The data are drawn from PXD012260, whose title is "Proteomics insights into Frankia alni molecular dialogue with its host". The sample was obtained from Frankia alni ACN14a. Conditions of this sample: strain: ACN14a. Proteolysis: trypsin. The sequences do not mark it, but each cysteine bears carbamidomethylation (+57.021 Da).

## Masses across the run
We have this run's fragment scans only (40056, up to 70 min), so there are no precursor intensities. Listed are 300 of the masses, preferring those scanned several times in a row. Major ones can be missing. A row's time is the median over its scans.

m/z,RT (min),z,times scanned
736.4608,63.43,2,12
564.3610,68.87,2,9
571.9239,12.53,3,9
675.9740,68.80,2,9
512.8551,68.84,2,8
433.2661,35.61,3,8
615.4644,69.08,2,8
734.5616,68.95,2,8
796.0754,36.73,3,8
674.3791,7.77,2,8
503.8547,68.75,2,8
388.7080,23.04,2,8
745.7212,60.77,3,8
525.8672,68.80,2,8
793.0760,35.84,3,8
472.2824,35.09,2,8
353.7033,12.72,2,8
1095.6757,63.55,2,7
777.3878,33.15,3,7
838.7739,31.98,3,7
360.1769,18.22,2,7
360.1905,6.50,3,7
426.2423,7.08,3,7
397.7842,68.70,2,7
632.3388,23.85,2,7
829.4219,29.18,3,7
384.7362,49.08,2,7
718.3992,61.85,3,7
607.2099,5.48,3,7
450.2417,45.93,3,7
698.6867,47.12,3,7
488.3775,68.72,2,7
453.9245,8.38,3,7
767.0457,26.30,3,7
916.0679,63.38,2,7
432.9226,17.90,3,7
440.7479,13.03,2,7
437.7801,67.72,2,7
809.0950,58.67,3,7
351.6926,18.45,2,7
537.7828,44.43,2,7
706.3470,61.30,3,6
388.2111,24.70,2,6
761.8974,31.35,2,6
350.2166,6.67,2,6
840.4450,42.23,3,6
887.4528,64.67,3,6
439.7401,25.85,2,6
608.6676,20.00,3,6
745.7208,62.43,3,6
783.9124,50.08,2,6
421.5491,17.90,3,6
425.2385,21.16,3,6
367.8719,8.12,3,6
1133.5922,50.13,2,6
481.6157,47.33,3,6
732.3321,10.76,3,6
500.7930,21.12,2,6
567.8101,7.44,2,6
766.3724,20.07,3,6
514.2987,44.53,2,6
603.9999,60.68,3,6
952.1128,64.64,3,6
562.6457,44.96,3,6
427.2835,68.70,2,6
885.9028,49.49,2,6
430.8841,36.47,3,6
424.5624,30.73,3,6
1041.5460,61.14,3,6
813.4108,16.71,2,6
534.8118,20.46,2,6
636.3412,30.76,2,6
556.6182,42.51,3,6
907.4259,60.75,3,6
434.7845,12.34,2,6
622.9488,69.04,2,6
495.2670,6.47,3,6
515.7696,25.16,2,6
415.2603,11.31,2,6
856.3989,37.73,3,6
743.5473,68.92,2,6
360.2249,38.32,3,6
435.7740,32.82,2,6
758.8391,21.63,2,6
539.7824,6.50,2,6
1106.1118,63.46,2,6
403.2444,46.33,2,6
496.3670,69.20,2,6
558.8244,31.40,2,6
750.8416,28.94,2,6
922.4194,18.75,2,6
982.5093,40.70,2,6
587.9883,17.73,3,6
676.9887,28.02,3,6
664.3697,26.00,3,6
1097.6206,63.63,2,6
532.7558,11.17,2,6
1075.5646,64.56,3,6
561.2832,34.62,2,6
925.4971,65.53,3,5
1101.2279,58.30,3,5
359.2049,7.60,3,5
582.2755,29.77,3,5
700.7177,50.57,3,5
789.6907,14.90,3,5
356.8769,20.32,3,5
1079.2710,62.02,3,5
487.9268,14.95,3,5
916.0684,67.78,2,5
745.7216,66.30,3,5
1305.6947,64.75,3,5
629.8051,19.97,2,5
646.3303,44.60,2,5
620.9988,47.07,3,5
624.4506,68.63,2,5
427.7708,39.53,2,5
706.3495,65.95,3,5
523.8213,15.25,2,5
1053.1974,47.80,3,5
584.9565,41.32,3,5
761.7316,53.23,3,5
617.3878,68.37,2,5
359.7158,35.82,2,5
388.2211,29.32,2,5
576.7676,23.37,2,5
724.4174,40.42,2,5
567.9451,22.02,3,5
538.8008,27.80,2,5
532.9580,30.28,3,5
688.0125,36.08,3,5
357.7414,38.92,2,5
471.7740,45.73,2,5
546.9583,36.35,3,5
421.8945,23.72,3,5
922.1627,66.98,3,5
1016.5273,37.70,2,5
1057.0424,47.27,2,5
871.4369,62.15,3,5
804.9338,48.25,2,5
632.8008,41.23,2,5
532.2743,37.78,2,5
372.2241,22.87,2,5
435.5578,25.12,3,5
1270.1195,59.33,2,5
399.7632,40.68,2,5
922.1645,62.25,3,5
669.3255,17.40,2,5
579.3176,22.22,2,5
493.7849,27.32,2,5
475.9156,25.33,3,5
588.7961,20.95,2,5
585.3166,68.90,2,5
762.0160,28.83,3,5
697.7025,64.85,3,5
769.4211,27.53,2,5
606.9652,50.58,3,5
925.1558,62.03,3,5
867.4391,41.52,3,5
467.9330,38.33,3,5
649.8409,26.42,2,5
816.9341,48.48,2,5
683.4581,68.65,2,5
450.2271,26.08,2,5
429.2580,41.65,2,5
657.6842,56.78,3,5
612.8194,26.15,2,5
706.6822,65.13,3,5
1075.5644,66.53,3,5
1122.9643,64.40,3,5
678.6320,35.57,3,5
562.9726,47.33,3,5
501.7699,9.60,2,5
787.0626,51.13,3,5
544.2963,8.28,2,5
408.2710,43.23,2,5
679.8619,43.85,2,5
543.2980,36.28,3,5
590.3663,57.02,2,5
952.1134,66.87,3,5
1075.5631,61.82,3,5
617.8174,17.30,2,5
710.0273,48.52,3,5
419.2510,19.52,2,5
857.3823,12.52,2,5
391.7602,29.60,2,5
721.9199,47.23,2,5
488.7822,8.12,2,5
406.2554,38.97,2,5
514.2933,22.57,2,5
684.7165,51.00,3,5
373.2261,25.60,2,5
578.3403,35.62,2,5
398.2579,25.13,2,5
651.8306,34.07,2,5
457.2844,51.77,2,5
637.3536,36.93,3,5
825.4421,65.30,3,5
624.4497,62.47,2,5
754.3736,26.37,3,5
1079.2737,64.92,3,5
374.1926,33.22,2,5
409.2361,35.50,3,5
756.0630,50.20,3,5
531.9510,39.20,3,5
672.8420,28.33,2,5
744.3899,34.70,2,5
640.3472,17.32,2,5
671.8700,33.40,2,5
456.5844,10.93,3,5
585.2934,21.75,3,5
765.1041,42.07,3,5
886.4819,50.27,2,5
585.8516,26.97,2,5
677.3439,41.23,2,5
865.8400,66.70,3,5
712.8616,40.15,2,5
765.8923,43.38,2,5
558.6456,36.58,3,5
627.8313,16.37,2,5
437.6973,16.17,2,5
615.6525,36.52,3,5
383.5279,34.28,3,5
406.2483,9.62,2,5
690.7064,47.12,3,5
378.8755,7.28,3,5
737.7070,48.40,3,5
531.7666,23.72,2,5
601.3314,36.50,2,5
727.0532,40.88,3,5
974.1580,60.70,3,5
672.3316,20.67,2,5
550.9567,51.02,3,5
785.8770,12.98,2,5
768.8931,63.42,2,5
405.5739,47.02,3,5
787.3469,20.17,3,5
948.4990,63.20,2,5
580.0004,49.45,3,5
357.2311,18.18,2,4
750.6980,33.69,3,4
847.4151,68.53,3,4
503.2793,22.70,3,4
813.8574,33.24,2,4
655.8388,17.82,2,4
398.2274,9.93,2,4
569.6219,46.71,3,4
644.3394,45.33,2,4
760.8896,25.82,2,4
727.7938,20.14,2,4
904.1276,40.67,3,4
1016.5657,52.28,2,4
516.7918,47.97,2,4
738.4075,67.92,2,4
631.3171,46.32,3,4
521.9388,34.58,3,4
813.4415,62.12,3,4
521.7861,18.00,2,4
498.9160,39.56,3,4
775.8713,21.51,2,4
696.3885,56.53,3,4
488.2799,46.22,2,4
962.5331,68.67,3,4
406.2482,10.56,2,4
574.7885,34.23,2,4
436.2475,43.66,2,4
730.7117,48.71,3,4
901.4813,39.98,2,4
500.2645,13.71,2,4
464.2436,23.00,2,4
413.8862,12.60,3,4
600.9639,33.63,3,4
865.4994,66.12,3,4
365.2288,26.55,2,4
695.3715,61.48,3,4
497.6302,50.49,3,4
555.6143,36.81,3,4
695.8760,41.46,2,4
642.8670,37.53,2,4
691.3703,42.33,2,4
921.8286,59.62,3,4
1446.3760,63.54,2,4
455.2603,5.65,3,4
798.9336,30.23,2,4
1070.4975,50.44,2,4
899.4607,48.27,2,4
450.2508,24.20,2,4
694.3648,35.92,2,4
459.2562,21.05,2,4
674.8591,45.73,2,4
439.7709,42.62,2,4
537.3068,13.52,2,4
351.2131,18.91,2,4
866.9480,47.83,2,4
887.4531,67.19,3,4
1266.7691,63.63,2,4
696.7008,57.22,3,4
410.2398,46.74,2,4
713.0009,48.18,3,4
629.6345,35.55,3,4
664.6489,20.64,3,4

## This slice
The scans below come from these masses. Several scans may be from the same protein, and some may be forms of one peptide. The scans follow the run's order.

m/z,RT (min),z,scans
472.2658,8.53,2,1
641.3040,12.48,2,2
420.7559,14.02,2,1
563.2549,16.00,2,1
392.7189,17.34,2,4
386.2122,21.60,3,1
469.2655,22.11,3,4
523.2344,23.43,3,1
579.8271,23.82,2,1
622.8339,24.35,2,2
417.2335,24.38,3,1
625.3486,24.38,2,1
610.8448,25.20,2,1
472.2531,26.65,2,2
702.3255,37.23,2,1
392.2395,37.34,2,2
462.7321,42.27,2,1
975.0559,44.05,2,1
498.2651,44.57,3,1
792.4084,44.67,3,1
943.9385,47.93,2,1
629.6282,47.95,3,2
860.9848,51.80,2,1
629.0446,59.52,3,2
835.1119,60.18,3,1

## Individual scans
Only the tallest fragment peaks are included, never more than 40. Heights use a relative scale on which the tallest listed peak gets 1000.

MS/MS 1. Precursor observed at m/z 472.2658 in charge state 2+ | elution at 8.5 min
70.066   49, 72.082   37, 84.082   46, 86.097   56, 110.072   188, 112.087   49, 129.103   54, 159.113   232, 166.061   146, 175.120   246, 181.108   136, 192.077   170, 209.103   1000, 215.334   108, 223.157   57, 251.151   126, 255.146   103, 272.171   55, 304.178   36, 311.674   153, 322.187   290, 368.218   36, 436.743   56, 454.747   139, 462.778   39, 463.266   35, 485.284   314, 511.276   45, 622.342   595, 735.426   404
Ranking:
1. AHLHGGVPR - very strong
Source protein: site-specific DNA-methyltransferase (adenine-specific) (FRAAL4992, Q0RFV7)
What each peak is:
* 175.12 = y1+
* 272.17 = y2+
* 485.28 = y5+
* 622.34 = y6+
* 311.67 = y6++
* 735.43 = y7+
* 368.22 = y7++
* 436.74 = y8++
* 209.10 = b2+
* 322.19 = b3+
* 255.15 = y2-NH3+
* 304.18 = b3-H2O+
* 181.11 = a2+
* 223.16 = internal HL-CO
* 251.15 = internal HL
* 70.07 = P immonium
* 72.08 = V immonium
* 86.10 = L/I immonium
* 110.07 = H immonium
* 112.09 = R-NH3 immonium

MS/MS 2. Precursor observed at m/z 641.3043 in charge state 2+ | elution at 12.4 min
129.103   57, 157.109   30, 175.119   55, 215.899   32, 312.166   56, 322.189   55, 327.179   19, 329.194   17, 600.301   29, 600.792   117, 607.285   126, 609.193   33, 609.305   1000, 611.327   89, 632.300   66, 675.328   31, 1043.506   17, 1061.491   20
Ranking:
1. RTYADAGM(ox)APGR - strong
Source protein: Methyltransferase (O-methyltransferase) (FRAAL6092, Q0RCV8)
What each peak is:
* 175.12 = y1+
* 329.19 = y3+
* 675.33 = y7+
* 607.29 = b5+
* 157.11 = y1-H2O+
* 312.17 = y3-NH3+
* 611.33 = y7-CH4SO+
* 609.31 = p-CH4SO++
* 632.30 = p-H2O++

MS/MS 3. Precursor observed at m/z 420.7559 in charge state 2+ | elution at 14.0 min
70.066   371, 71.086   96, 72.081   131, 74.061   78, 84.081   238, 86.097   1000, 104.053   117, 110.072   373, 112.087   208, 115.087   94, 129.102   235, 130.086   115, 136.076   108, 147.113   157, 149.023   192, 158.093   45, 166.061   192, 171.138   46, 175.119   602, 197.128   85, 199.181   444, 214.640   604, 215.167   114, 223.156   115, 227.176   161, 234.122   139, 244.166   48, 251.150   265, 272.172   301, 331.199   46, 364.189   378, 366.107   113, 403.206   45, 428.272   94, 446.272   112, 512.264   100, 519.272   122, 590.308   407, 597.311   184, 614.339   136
Ranking:
1. LLADRPR - strong
Source protein: Membrane protein (FRAAL1321, Q0RR41)
What each peak is:
* 175.12 = y1+
* 272.17 = y2+
* 428.27 = y3+
* 614.34 = y5+
* 227.18 = b2+
* 158.09 = y1-NH3+
* 597.31 = y5-NH3+
* 199.18 = a2+
* 70.07 = P immonium
* 86.10 = L/I immonium
* 112.09 = R-NH3 immonium

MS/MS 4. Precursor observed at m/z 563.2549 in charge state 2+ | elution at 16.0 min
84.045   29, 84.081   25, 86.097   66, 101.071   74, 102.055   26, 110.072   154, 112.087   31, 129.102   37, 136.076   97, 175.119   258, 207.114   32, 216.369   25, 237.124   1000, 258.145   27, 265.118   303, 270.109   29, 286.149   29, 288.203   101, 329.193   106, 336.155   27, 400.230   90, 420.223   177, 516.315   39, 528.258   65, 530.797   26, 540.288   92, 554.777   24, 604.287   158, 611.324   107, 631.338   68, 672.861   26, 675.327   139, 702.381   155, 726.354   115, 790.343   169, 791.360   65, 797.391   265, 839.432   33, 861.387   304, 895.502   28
Relative to scan 2, this peptide measures about 156.10 Da lighter. Recurring here: scan 2's y1+, y3+ and y7+.
Ranking:
1. TYADAGM(ox)APGR - very strong
Source protein: Methyltransferase (O-methyltransferase) (FRAAL6092, Q0RCV8)
What each peak is:
* 175.12 = y1+
* 329.19 = y3+
* 400.23 = y4+
* 604.29 = y6+
* 675.33 = y7+
* 790.34 = y8+
* 861.39 = y9+
* 265.12 = b2+
* 336.16 = b3+
* 540.29 = y6-CH4SO+
* 611.32 = y7-CH4SO+
* 726.35 = y8-CH4SO+
* 797.39 = y9-CH4SO+
* 237.12 = a2+
* 112.09 = R-NH3 immonium
* 136.08 = Y immonium
Apparently also in the isolation window: ASEHADVEIR [z=2] - y2+ 288.20, y4+ 516.32, y5+ 631.34, y6+ 702.38, y7+ 839.43

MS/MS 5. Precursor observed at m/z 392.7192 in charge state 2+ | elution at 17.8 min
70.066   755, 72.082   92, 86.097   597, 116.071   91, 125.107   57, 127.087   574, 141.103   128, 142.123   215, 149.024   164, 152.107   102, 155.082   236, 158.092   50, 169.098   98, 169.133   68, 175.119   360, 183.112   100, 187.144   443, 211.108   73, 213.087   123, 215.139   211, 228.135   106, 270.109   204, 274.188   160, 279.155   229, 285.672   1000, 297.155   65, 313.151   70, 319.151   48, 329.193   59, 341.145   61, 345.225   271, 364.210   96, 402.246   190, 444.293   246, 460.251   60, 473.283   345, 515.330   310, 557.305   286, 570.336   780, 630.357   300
Ranking:
1. GPDAVAVR - very strong
Source protein: Methyltransferase (O-methyltransferase) (FRAAL6092, Q0RCV8)
What each peak is:
* 175.12 = y1+
* 274.19 = y2+
* 345.23 = y3+
* 444.29 = y4+
* 515.33 = y5+
* 630.36 = y6+
* 364.21 = y7++
* 155.08 = b2+
* 270.11 = b3+
* 341.15 = b4+
* 158.09 = y1-NH3+
* 127.09 = a2+
* 313.15 = a4+
* 70.07 = P immonium
* 72.08 = V immonium

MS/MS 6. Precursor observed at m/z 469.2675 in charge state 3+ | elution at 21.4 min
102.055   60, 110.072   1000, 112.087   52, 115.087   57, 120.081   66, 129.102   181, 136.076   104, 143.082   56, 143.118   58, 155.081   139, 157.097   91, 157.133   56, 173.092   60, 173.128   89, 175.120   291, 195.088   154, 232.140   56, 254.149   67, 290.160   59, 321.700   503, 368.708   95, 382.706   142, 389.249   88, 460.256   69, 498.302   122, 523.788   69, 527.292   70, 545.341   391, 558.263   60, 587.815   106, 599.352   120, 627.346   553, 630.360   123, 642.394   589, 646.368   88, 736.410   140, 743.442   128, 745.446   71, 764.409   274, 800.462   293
Ranking:
1. RLVEEHPGVLTR - very strong
Source protein: site-specific DNA-methyltransferase (adenine-specific) (FRAAL4992, Q0RFV7)
What each peak is:
* 175.12 = y1+
* 389.25 = y3+
* 545.34 = y5+
* 642.39 = y6+
* 321.70 = y6++
* 498.30 = b4+
* 627.35 = b5+
* 764.41 = b6+
* 382.71 = b6++
* 599.35 = a5+
* 736.41 = a6+
* 129.10 = internal GV-CO
* 155.08 = internal PG
* 157.10 = internal GV
* 254.15 = internal PGV
* 102.06 = E immonium
* 110.07 = H immonium
* 112.09 = R-NH3 immonium

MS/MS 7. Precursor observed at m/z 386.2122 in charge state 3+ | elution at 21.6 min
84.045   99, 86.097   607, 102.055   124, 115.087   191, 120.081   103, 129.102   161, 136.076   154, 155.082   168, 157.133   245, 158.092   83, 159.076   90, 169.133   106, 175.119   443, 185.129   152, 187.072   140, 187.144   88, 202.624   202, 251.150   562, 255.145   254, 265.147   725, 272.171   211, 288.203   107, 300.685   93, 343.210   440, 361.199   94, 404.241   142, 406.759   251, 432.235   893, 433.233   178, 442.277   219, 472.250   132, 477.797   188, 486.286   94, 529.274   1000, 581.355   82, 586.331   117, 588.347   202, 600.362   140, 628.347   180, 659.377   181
Ranking:
1. GRFAPVGEAPR - very strong
Source protein: Pyridoxamine 5'-phosphate oxidase N-terminal domain-containing protein (FRAAL2441, Q0RN06)
What each peak is:
* 175.12 = y1+
* 272.17 = y2+
* 343.21 = y3+
* 472.25 = y4+
* 529.27 = y5+
* 361.20 = b3+
* 432.24 = b4+
* 265.15 = b5++
* 158.09 = y1-NH3+
* 255.15 = y2-NH3+
* 404.24 = a4+
* 159.08 = internal GE-CO
* 187.07 = internal GE
* 84.05 = E-H2O immonium
* 102.06 = E immonium
* 120.08 = F immonium

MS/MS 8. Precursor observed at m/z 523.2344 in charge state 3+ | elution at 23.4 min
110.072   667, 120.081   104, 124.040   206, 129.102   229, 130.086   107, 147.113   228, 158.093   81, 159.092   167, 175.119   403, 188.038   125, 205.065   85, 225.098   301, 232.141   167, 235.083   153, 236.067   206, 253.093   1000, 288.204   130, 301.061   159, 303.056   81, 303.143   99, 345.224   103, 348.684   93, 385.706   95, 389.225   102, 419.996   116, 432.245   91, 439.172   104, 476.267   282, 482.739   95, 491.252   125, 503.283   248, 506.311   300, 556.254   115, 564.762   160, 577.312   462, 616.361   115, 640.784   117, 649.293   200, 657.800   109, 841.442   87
Ranking:
1. DHWGQDNHTMIGR via the M+1 peak - very strong
Source protein: Uncharacterized protein (FRAAL3169, Q0RKZ2)
What each peak is:
* 175.12 = y1+
* 232.14 = y2+
* 345.22 = y3+
* 476.27 = y4+
* 577.31 = y5+
* 564.76 = y10++
* 657.80 = y11++
* 253.09 = b2+
* 439.17 = b3+
* 158.09 = y1-NH3+
* 348.68 = y6-H2O++
* 556.25 = y10-NH3++
* 649.29 = y11-NH3++
* 235.08 = b2-H2O+
* 225.10 = a2+
* 110.07 = H immonium
* 159.09 = W immonium

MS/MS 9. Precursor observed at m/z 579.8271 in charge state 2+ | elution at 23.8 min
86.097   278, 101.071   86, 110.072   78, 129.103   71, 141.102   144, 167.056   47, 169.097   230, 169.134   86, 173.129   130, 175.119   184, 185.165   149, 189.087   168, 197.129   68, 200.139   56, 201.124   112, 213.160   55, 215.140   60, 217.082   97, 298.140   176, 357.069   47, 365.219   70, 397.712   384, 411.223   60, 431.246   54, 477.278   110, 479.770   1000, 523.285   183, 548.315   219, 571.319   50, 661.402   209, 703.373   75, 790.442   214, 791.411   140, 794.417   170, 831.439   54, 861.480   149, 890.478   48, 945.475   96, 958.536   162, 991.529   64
Ranking:
1. LSPAELASSKR - very strong
Source protein: site-specific DNA-methyltransferase (adenine-specific) (FRAAL4992, Q0RFV7)
What each peak is:
* 175.12 = y1+
* 477.28 = y4+
* 548.32 = y5+
* 661.40 = y6+
* 790.44 = y7+
* 861.48 = y8+
* 431.25 = y8++
* 958.54 = y9+
* 479.77 = y9++
* 523.29 = y10++
* 201.12 = b2+
* 173.13 = a2+
* 571.32 = p-NH3++
* 141.10 = internal PA-CO
* 169.10 = internal PA
* 298.14 = internal PAE
* 411.22 = internal PAEL
* 86.10 = L/I immonium

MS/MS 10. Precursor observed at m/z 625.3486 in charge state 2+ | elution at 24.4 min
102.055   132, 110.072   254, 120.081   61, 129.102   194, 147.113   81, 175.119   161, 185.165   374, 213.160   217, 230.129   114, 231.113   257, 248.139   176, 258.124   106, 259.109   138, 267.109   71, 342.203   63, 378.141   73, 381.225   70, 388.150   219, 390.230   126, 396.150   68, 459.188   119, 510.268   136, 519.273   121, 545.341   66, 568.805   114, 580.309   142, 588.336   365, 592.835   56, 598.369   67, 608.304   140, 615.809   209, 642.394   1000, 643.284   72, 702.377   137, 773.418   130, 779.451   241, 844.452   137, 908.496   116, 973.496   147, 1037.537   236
Compared with scan 6, this peptide measures about 156.10 Da lighter. Shared peaks include that scan's y1+, y5+ and y6+. Moved by the same mass: that scan's b4+ to 342.20 (b3+ here), b6+ to 608.30 (b5+ here).
Ranking:
1. LVEEHPGVLTR - very strong
Source protein: site-specific DNA-methyltransferase (adenine-specific) (FRAAL4992, Q0RFV7)
What each peak is:
* 175.12 = y1+
* 545.34 = y5+
* 642.39 = y6+
* 779.45 = y7+
* 390.23 = y7++
* 908.50 = y8+
* 1037.54 = y9+
* 519.27 = y9++
* 568.81 = y10++
* 213.16 = b2+
* 342.20 = b3+
* 608.30 = b5+
* 381.23 = y7-H2O++
* 510.27 = y9-H2O++
* 185.17 = a2+
* 580.31 = a5+
* 267.11 = internal EH
* 378.14 = internal EEH-H2O
* 396.15 = internal EEH
* 102.06 = E immonium
* 110.07 = H immonium
Apparently also in the isolation window: QFEAANPGSTVK [z=2] - y1+ 147.11, y6+ 588.34, y7+ 702.38, y8+ 773.42, y9+ 844.45, y10+ 973.50

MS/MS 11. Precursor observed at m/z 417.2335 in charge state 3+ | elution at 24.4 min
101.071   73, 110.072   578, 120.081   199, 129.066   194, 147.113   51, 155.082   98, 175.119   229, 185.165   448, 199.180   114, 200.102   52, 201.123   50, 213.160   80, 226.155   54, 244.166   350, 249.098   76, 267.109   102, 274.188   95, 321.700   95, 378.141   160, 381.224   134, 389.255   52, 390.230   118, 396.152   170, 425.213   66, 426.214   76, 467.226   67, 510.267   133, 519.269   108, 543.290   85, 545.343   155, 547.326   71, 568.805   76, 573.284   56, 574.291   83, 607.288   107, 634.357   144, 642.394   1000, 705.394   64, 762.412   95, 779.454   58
The same neutral mass as scan 10, at another charge and at about the same time. The peaks in common include that scan's b2+, y1+, y5+, y6+, y7+, y7++, y9++ and y10++.
Ranking:
1. LVEEHPGVLTR - very strong
Source protein: site-specific DNA-methyltransferase (adenine-specific) (FRAAL4992, Q0RFV7)
What each peak is:
* 175.12 = y1+
* 389.26 = y3+
* 545.34 = y5+
* 642.39 = y6+
* 321.70 = y6++
* 779.45 = y7+
* 390.23 = y7++
* 519.27 = y9++
* 568.81 = y10++
* 213.16 = b2+
* 381.22 = y7-H2O++
* 510.27 = y9-H2O++
* 185.17 = a2+
* 155.08 = internal PG
* 249.10 = internal EH-H2O
* 267.11 = internal EH
* 378.14 = internal EEH-H2O
* 396.15 = internal EEH
* 110.07 = H immonium
Apparently also in the isolation window: AGASGFVPK [z=2] - b2+ 129.07, y1+ 147.11, b3+ 200.10, y2+ 244.17, y5+ 547.33, y6+ 634.36, y7+ 705.39, y8+ 762.41

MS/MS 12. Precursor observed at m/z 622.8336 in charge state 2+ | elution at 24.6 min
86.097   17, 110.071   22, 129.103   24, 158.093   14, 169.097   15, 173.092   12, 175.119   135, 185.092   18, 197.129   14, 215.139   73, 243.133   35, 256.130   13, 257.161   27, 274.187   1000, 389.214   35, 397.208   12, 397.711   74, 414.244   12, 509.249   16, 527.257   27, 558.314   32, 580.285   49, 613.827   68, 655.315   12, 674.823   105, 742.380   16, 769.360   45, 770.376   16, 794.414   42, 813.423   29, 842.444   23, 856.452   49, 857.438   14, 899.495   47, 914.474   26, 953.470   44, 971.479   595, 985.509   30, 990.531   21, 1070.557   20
Ranking:
1. ELATAVRDDVR - very strong
Source protein: Methyltransferase (O-methyltransferase) (FRAAL6092, Q0RCV8)
What each peak is:
* 175.12 = y1+
* 274.19 = y2+
* 389.21 = y3+
* 558.31 = y10++
* 243.13 = b2+
* 856.45 = b8+
* 971.48 = b9+
* 1070.56 = b10+
* 158.09 = y1-NH3+
* 257.16 = y2-NH3+
* 742.38 = y6-NH3+
* 813.42 = y7-NH3+
* 914.47 = y8-NH3+
* 985.51 = y9-NH3+
* 397.21 = b4-H2O+
* 953.47 = b9-H2O+
* 215.14 = a2+
* 613.83 = p-H2O++
* 173.09 = internal AT
* 86.10 = L/I immonium

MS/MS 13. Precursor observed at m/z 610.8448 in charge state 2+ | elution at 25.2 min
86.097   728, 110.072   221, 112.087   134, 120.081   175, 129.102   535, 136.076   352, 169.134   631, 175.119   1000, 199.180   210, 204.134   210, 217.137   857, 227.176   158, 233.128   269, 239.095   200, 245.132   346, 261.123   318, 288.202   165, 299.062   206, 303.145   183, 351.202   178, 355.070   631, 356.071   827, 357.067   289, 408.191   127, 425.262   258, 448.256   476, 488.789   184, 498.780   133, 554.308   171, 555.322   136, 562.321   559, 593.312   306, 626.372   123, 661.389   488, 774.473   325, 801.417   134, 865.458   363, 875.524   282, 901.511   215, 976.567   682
Ranking:
1. IMTTLVHHLR - strong
Source protein: 3-ketoacyl-CoA thiolase (Thiolase I, acetyl-CoA transferase), in complex with FadB (fadA, Q0REJ4)
What each peak is:
* 175.12 = y1+
* 288.20 = y2+
* 425.26 = y3+
* 562.32 = y4+
* 661.39 = y5+
* 774.47 = y6+
* 875.52 = y7+
* 976.57 = y8+
* 488.79 = y8++
* 554.31 = y9++
* 245.13 = b2+
* 217.14 = a2+
* 86.10 = L/I immonium
* 110.07 = H immonium
* 112.09 = R-NH3 immonium

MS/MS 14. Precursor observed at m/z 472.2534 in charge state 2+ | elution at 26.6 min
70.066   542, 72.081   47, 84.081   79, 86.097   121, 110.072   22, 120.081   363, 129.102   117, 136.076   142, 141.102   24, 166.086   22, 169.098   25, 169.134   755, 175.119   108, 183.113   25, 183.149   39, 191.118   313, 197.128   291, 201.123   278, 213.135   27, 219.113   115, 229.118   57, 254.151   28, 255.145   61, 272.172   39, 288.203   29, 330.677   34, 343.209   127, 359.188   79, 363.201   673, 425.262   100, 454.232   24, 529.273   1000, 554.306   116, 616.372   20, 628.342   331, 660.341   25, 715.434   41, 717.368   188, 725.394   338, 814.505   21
Relative to scan 7, this peptide measures about 213.12 Da lighter. Shared peaks include scan 7's y1+, y2+, y3+ and y5+. Moved by the same mass: scan 7's b4+ to 219.11 (b2+ here).
Ranking:
1. FAPVGEAPR - very strong
Source protein: Pyridoxamine 5'-phosphate oxidase N-terminal domain-containing protein (FRAAL2441, Q0RN06)
What each peak is:
* 175.12 = y1+
* 272.17 = y2+
* 343.21 = y3+
* 529.27 = y5+
* 628.34 = y6+
* 725.39 = y7+
* 363.20 = y7++
* 219.11 = b2+
* 255.15 = y2-NH3+
* 191.12 = a2+
* 141.10 = internal AP-CO
* 169.10 = internal AP
* 169.13 = internal PV-CO
* 197.13 = internal PV
* 254.15 = internal PVG
* 454.23 = internal PVGEA
* 70.07 = P immonium
* 72.08 = V immonium
* 120.08 = F immonium

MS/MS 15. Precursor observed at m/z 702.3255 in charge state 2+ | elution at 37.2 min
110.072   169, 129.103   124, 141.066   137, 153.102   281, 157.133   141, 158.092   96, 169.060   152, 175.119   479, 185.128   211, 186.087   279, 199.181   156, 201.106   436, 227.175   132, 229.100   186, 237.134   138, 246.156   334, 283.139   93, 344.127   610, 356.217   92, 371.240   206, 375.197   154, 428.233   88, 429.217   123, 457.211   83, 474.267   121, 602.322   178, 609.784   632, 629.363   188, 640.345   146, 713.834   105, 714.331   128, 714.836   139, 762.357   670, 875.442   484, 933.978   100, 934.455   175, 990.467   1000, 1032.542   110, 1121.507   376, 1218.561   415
Ranking:
1. ANPMDICQVEAR - very strong
Source protein: Uncharacterized protein (FRAAL3169, Q0RKZ2)
What each peak is:
* 175.12 = y1+
* 246.16 = y2+
* 375.20 = y3+
* 474.27 = y4+
* 602.32 = y5+
* 762.36 = y6+
* 875.44 = y7+
* 990.47 = y8+
* 1121.51 = y9+
* 1218.56 = y10+
* 609.78 = y10++
* 186.09 = b2+
* 283.14 = b3+
* 429.22 = y7-H2O++
* 169.06 = b2-NH3+
* 158.09 = a2+
* 201.11 = internal PM-CO
* 229.10 = internal PM
* 344.13 = internal PMD
* 457.21 = internal PMDI

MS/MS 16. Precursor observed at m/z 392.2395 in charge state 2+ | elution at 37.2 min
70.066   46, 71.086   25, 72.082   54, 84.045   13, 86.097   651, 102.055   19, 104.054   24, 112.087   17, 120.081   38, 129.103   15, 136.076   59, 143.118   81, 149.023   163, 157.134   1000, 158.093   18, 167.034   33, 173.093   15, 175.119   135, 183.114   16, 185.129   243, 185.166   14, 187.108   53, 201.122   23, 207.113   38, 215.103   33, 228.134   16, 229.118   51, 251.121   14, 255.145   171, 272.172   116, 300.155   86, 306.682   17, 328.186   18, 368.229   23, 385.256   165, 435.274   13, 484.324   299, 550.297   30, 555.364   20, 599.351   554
Ranking:
1. ALDVLPR - very strong
Source protein: Methyltransferase (O-methyltransferase) (FRAAL6092, Q0RCV8)
What each peak is:
* 175.12 = y1+
* 272.17 = y2+
* 385.26 = y3+
* 484.32 = y4+
* 599.35 = y5+
* 185.13 = b2+
* 300.16 = b3+
* 158.09 = y1-NH3+
* 255.15 = y2-NH3+
* 368.23 = y3-NH3+
* 157.13 = a2+
* 187.11 = internal DV-CO
* 201.12 = internal LD-CO
* 215.10 = internal DV
* 229.12 = internal LD
* 328.19 = internal LDV
* 70.07 = P immonium
* 72.08 = V immonium
* 86.10 = L/I immonium
* 112.09 = R-NH3 immonium

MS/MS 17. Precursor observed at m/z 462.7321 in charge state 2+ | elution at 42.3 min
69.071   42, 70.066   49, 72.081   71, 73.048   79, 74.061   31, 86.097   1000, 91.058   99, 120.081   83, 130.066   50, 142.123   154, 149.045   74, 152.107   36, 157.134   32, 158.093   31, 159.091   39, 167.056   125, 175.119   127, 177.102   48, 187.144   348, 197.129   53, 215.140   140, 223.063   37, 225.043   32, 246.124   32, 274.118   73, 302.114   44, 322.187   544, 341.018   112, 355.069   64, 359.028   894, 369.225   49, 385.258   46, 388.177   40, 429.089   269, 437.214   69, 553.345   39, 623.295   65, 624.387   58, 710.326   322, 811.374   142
Ranking:
1. ITSWDFR - very strong
Source protein: Pyridoxamine 5'-phosphate oxidase N-terminal domain-containing protein (FRAAL2441, Q0RN06)
What each peak is:
* 175.12 = y1+
* 322.19 = y2+
* 437.21 = y3+
* 623.30 = y4+
* 710.33 = y5+
* 811.37 = y6+
* 215.14 = b2+
* 158.09 = y1-NH3+
* 197.13 = b2-H2O+
* 187.14 = a2+
* 246.12 = internal SW-CO
* 274.12 = internal SW
* 302.11 = internal WD
* 74.06 = T immonium
* 86.10 = L/I immonium
* 120.08 = F immonium
* 159.09 = W immonium

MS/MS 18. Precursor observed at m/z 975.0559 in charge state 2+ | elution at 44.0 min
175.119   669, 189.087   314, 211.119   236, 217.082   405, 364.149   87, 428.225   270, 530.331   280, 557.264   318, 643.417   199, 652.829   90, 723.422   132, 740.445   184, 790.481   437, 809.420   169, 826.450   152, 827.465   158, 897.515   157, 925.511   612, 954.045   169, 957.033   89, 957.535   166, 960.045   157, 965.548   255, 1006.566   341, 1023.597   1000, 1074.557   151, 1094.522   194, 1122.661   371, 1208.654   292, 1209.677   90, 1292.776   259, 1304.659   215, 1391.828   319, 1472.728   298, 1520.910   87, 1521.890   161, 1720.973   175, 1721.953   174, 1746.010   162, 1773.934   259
Ranking:
1. ARAEEVGIVPVSPGAGAVLR via the M+1 peak - strong
Source protein: Methyltransferase (O-methyltransferase) (FRAAL6092, Q0RCV8)
What each peak is:
* 175.12 = y1+
* 740.45 = y8+
* 827.47 = y9+
* 1023.60 = y11+
* 1122.66 = y12+
* 1292.78 = y14+
* 1391.83 = y15+
* 1720.97 = y18+
* 428.23 = b4+
* 557.26 = b5+
* 826.45 = b8+
* 925.51 = b9+
* 1208.65 = b12+
* 723.42 = y8-NH3+
* 1006.57 = y11-NH3+
* 211.12 = b2-NH3+
* 809.42 = b8-NH3+
* 897.52 = a9+
* 965.55 = p-H2O++

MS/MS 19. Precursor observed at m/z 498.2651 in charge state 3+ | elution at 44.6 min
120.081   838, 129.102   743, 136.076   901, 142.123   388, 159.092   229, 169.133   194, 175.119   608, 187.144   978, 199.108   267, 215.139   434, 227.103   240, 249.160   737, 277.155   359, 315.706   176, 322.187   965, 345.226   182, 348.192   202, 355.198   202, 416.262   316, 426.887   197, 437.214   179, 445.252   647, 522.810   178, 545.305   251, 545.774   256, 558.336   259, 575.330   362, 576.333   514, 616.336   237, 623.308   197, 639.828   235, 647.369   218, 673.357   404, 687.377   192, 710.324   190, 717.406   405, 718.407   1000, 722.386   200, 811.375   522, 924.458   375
Compared with scan 17, this peptide measures about 568.32 Da heavier. Shared peaks include scan 17's b2+, y1+, y2+, y3+, y5+ and y6+.
Ranking:
1. LTPEKITSWDFR - very strong
Source protein: Pyridoxamine 5'-phosphate oxidase N-terminal domain-containing protein (FRAAL2441, Q0RN06)
What each peak is:
* 175.12 = y1+
* 322.19 = y2+
* 437.21 = y3+
* 710.32 = y5+
* 811.38 = y6+
* 924.46 = y7+
* 639.83 = y10++
* 426.89 = y10+++
* 215.14 = b2+
* 187.14 = a2+
* 355.20 = internal PEK
* 120.08 = F immonium
* 159.09 = W immonium

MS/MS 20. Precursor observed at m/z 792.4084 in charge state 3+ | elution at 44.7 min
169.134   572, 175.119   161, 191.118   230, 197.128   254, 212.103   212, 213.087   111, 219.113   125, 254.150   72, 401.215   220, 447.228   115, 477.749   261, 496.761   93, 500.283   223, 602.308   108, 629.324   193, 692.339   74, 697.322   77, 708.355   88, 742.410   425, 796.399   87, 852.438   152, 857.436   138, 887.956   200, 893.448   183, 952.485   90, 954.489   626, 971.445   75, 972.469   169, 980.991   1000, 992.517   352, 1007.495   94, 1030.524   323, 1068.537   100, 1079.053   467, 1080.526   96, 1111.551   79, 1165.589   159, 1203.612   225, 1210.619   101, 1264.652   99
Against scan 14, this peptide measures about 1431.71 Da heavier. The peaks in common include scan 14's b2+ and y1+. Moved by the same mass, divided by the ion's charge: scan 14's y7++ to 1079.05 (y20++ here).
Ranking:
1. FAPVGEAPRADVPNPDLEVPER - very strong
Source protein: Pyridoxamine 5'-phosphate oxidase N-terminal domain-containing protein (FRAAL2441, Q0RN06)
What each peak is:
* 175.12 = y1+
* 401.22 = y3+
* 500.28 = y4+
* 629.32 = y5+
* 742.41 = y6+
* 857.44 = y7+
* 954.49 = y8+
* 477.75 = y8++
* 1068.54 = y9+
* 1165.59 = y10+
* 1264.65 = y11+
* 852.44 = y15++
* 887.96 = y16++
* 952.49 = y17++
* 980.99 = y18++
* 1030.52 = y19++
* 1079.05 = y20++
* 219.11 = b2+
* 1111.55 = b11+
* 1210.62 = b12+
* 972.47 = y18-NH3++
* 191.12 = a2+
* 169.13 = internal PV-CO
* 197.13 = internal PV
* 212.10 = internal PN
* 213.09 = internal PD
* 254.15 = internal PVG

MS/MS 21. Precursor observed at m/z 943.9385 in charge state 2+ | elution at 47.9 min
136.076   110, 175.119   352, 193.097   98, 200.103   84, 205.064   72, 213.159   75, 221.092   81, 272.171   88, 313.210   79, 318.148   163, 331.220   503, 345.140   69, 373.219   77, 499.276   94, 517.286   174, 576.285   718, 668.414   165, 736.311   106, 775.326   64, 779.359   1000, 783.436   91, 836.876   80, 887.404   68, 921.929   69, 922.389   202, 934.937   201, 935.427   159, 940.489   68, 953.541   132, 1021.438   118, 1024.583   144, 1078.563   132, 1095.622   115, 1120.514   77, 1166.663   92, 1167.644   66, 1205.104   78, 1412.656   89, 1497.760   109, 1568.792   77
Ranking:
1. LTDGAYDLVFCDADRR - strong
Source protein: Methyltransferase (O-methyltransferase) (FRAAL6092, Q0RCV8)
What each peak is:
* 175.12 = y1+
* 331.22 = y2+
* 517.29 = y4+
* 576.29 = y9++
* 779.36 = y13++
* 836.88 = y14++
* 887.40 = y15++
* 736.31 = b7+
* 313.21 = y2-H2O+
* 499.28 = y4-H2O+
* 775.33 = y6-NH3+
* 922.39 = y7-NH3+
* 1021.44 = y8-NH3+
* 934.94 = p-H2O++
* 935.43 = p-NH3++
* 213.16 = internal LV
* 345.14 = internal TDGA
* 136.08 = Y immonium

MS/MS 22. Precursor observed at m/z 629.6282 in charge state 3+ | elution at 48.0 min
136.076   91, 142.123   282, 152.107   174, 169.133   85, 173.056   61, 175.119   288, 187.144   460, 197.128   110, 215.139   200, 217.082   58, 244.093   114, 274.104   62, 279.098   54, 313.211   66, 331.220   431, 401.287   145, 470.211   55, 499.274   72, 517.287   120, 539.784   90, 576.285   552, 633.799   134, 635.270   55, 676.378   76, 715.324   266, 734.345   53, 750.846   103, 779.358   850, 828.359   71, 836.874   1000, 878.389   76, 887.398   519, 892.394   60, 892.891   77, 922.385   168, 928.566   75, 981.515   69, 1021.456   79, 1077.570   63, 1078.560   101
The same neutral mass as scan 21, in a different charge state and at about the same time. Recurring here: scan 21's y1+, y2+, y4+, y9++, y13++, y14++ and y15++.
Ranking:
1. LTDGAYDLVFCDADRR - very strong
Source protein: Methyltransferase (O-methyltransferase) (FRAAL6092, Q0RCV8)
What each peak is:
* 175.12 = y1+
* 331.22 = y2+
* 517.29 = y4+
* 470.21 = y7++
* 576.29 = y9++
* 633.80 = y10++
* 715.32 = y11++
* 750.85 = y12++
* 779.36 = y13++
* 836.87 = y14++
* 887.40 = y15++
* 215.14 = b2+
* 313.21 = y2-H2O+
* 499.27 = y4-H2O+
* 922.39 = y7-NH3+
* 1021.46 = y8-NH3+
* 828.36 = y14-NH3++
* 878.39 = y15-H2O++
* 197.13 = b2-H2O+
* 187.14 = a2+
* 173.06 = internal DG
* 217.08 = internal TD
* 244.09 = internal DGA
* 274.10 = internal TDG
* 279.10 = internal YD
* 136.08 = Y immonium

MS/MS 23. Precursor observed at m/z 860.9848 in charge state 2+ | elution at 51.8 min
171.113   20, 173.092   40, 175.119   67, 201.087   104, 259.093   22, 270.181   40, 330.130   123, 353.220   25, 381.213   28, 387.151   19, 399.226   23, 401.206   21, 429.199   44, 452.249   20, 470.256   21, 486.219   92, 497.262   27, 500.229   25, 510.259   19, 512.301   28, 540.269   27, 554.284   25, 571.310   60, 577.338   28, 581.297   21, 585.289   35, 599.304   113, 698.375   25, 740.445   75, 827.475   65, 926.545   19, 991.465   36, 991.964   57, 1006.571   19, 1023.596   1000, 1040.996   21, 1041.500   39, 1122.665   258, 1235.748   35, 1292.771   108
Ranking:
1. AEEVGIVPVSPGAGAVLR - very strong
Source protein: Methyltransferase (O-methyltransferase) (FRAAL6092, Q0RCV8)
What each peak is:
* 175.12 = y1+
* 740.45 = y8+
* 827.48 = y9+
* 926.55 = y10+
* 1023.60 = y11+
* 512.30 = y11++
* 1122.67 = y12+
* 1235.75 = y13+
* 1292.77 = y14+
* 201.09 = b2+
* 330.13 = b3+
* 429.20 = b4+
* 486.22 = b5+
* 599.30 = b6+
* 698.38 = b7+
* 1006.57 = y11-NH3+
* 581.30 = b6-H2O+
* 173.09 = a2+
* 401.21 = a4+
* 571.31 = a6+
* 171.11 = internal GI
* 259.09 = internal EE
* 270.18 = internal VGI
* 381.21 = internal PVSP
* 399.23 = internal EVGI

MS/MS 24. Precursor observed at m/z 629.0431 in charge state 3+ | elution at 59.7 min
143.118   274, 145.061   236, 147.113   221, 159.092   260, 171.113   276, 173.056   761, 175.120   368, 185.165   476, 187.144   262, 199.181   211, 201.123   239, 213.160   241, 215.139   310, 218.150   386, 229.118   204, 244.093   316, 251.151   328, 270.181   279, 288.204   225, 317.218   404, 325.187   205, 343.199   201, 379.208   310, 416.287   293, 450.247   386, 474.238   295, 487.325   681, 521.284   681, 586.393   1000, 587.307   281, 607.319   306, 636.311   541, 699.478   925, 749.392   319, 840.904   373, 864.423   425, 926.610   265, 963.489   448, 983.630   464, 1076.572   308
Ranking:
1. LTQMLLTTGGGLLVAVVAK - very strong
Source protein: Methyltransferase (O-methyltransferase) (FRAAL6092, Q0RCV8)
What each peak is:
* 147.11 = y1+
* 218.15 = y2+
* 317.22 = y3+
* 416.29 = y4+
* 487.33 = y5+
* 586.39 = y6+
* 699.48 = y7+
* 926.61 = y10+
* 983.63 = y11+
* 215.14 = b2+
* 343.20 = b3+
* 474.24 = b4+
* 201.12 = y2-NH3+
* 325.19 = b3-H2O+
* 187.14 = a2+
* 143.12 = internal GL-CO
* 171.11 = internal GL
* 185.17 = internal LV-CO
* 213.16 = internal LV
* 270.18 = internal VAV
Apparently also in the isolation window: DGAEWIHLVDLDAAFGR [z=3] - b2+ 173.06, y1+ 175.12, b3+ 244.09, y3+ 379.21, y4+ 450.25, y5+ 521.28, y6+ 636.31, y7+ 749.39, y8+ 864.42, y9+ 963.49, y10+ 1076.57

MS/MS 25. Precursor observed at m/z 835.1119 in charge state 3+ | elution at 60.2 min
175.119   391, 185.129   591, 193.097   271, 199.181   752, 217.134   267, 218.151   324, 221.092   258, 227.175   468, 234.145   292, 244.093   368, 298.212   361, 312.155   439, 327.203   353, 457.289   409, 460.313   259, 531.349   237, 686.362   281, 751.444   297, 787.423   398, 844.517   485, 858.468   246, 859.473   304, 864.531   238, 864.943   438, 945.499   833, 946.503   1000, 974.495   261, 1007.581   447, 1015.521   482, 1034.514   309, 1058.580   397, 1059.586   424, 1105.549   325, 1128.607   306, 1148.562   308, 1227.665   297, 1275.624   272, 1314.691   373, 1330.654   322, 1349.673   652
Ranking:
1. ALLTDFLGELAEVEAQRAELDAK via the M+1 peak - weak
2. MLEPFGIRELVQSGMVALGRGSR - very weak
The evidence is split between these peptides.
Source protein: site-specific DNA-methyltransferase (adenine-specific) (FRAAL4992, Q0RFV7), if the peptide is right
What each peak is for the leading candidate:
* 218.15 = y2+
* 864.94 = y16++
* 185.13 = b2+
* 298.21 = b3+

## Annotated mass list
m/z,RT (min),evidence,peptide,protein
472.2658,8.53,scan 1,AHLHGGVPR,site-specific DNA-methyltransferase (adenine-specific) (Q0RFV7)
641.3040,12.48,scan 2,RTYADAGM(ox)APGR,Methyltransferase (O-methyltransferase) (Q0RCV8)
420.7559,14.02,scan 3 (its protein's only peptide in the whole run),LLADRPR,Membrane protein (Q0RR41) (rests on one peptide)
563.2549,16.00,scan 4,TYADAGM(ox)APGR,Methyltransferase (O-methyltransferase) (Q0RCV8)
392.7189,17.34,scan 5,GPDAVAVR,Methyltransferase (O-methyltransferase) (Q0RCV8)
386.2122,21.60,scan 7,GRFAPVGEAPR,Pyridoxamine 5'-phosphate oxidase N-terminal domain-containing protein (Q0RN06)
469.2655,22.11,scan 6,RLVEEHPGVLTR,site-specific DNA-methyltransferase (adenine-specific) (Q0RFV7)
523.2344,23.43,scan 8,DHWGQDNHTMIGR via the M+1 peak,Uncharacterized protein (Q0RKZ2)
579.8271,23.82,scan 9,LSPAELASSKR,site-specific DNA-methyltransferase (adenine-specific) (Q0RFV7)
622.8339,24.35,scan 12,ELATAVRDDVR,Methyltransferase (O-methyltransferase) (Q0RCV8)
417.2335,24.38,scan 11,LVEEHPGVLTR,site-specific DNA-methyltransferase (adenine-specific) (Q0RFV7)
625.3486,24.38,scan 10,LVEEHPGVLTR,site-specific DNA-methyltransferase (adenine-specific) (Q0RFV7)
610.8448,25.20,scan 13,IMTTLVHHLR,fadA
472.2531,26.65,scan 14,FAPVGEAPR,Pyridoxamine 5'-phosphate oxidase N-terminal domain-containing protein (Q0RN06)
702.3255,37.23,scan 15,ANPMDICQVEAR,Uncharacterized protein (Q0RKZ2)
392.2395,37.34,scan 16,ALDVLPR,Methyltransferase (O-methyltransferase) (Q0RCV8)
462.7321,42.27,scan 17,ITSWDFR,Pyridoxamine 5'-phosphate oxidase N-terminal domain-containing protein (Q0RN06)
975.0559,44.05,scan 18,ARAEEVGIVPVSPGAGAVLR via the M+1 peak,Methyltransferase (O-methyltransferase) (Q0RCV8)
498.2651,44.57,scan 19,LTPEKITSWDFR,Pyridoxamine 5'-phosphate oxidase N-terminal domain-containing protein (Q0RN06)
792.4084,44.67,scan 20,FAPVGEAPRADVPNPDLEVPER,Pyridoxamine 5'-phosphate oxidase N-terminal domain-containing protein (Q0RN06)
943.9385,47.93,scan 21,LTDGAYDLVFCDADRR,Methyltransferase (O-methyltransferase) (Q0RCV8)
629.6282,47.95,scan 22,LTDGAYDLVFCDADRR,Methyltransferase (O-methyltransferase) (Q0RCV8)
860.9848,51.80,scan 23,AEEVGIVPVSPGAGAVLR,Methyltransferase (O-methyltransferase) (Q0RCV8)
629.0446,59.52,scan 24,LTQMLLTTGGGLLVAVVAK,Methyltransferase (O-methyltransferase) (Q0RCV8)
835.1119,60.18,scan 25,ALLTDFLGELAEVEAQRAELDAK via the M+1 peak (uncertain),"site-specific DNA-methyltransferase (adenine-specific) (Q0RFV7), if the peptide is right"

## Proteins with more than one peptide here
- Scans 1, 6, 9, 10 and 11: 4 peptides of site-specific DNA-methyltransferase (adenine-specific) (FRAAL4992, Q0RFV7). These scans cover residues 481-489, 530-541 and 698-708 of its 806 residues. Scan 25 may belong here too.
- Scans 2, 4, 5, 12, 16, 18, 21, 22, 23 and 24: 9 peptides of Methyltransferase (O-methyltransferase) (FRAAL6092, Q0RCV8). These scans cover residues 31-50, 100-111, 119-141 and 178-215 of its 220 residues.
- Scans 7, 14, 17, 19 and 20: 5 peptides of Pyridoxamine 5'-phosphate oxidase N-terminal domain-containing protein (FRAAL2441, Q0RN06). These scans cover residues 91-114 and 137-148 of its 150 residues.
- Scans 8 and 15: 2 peptides of Uncharacterized protein (FRAAL3169, Q0RKZ2). These scans cover residues 109-120 and 362-374 of its 391 residues.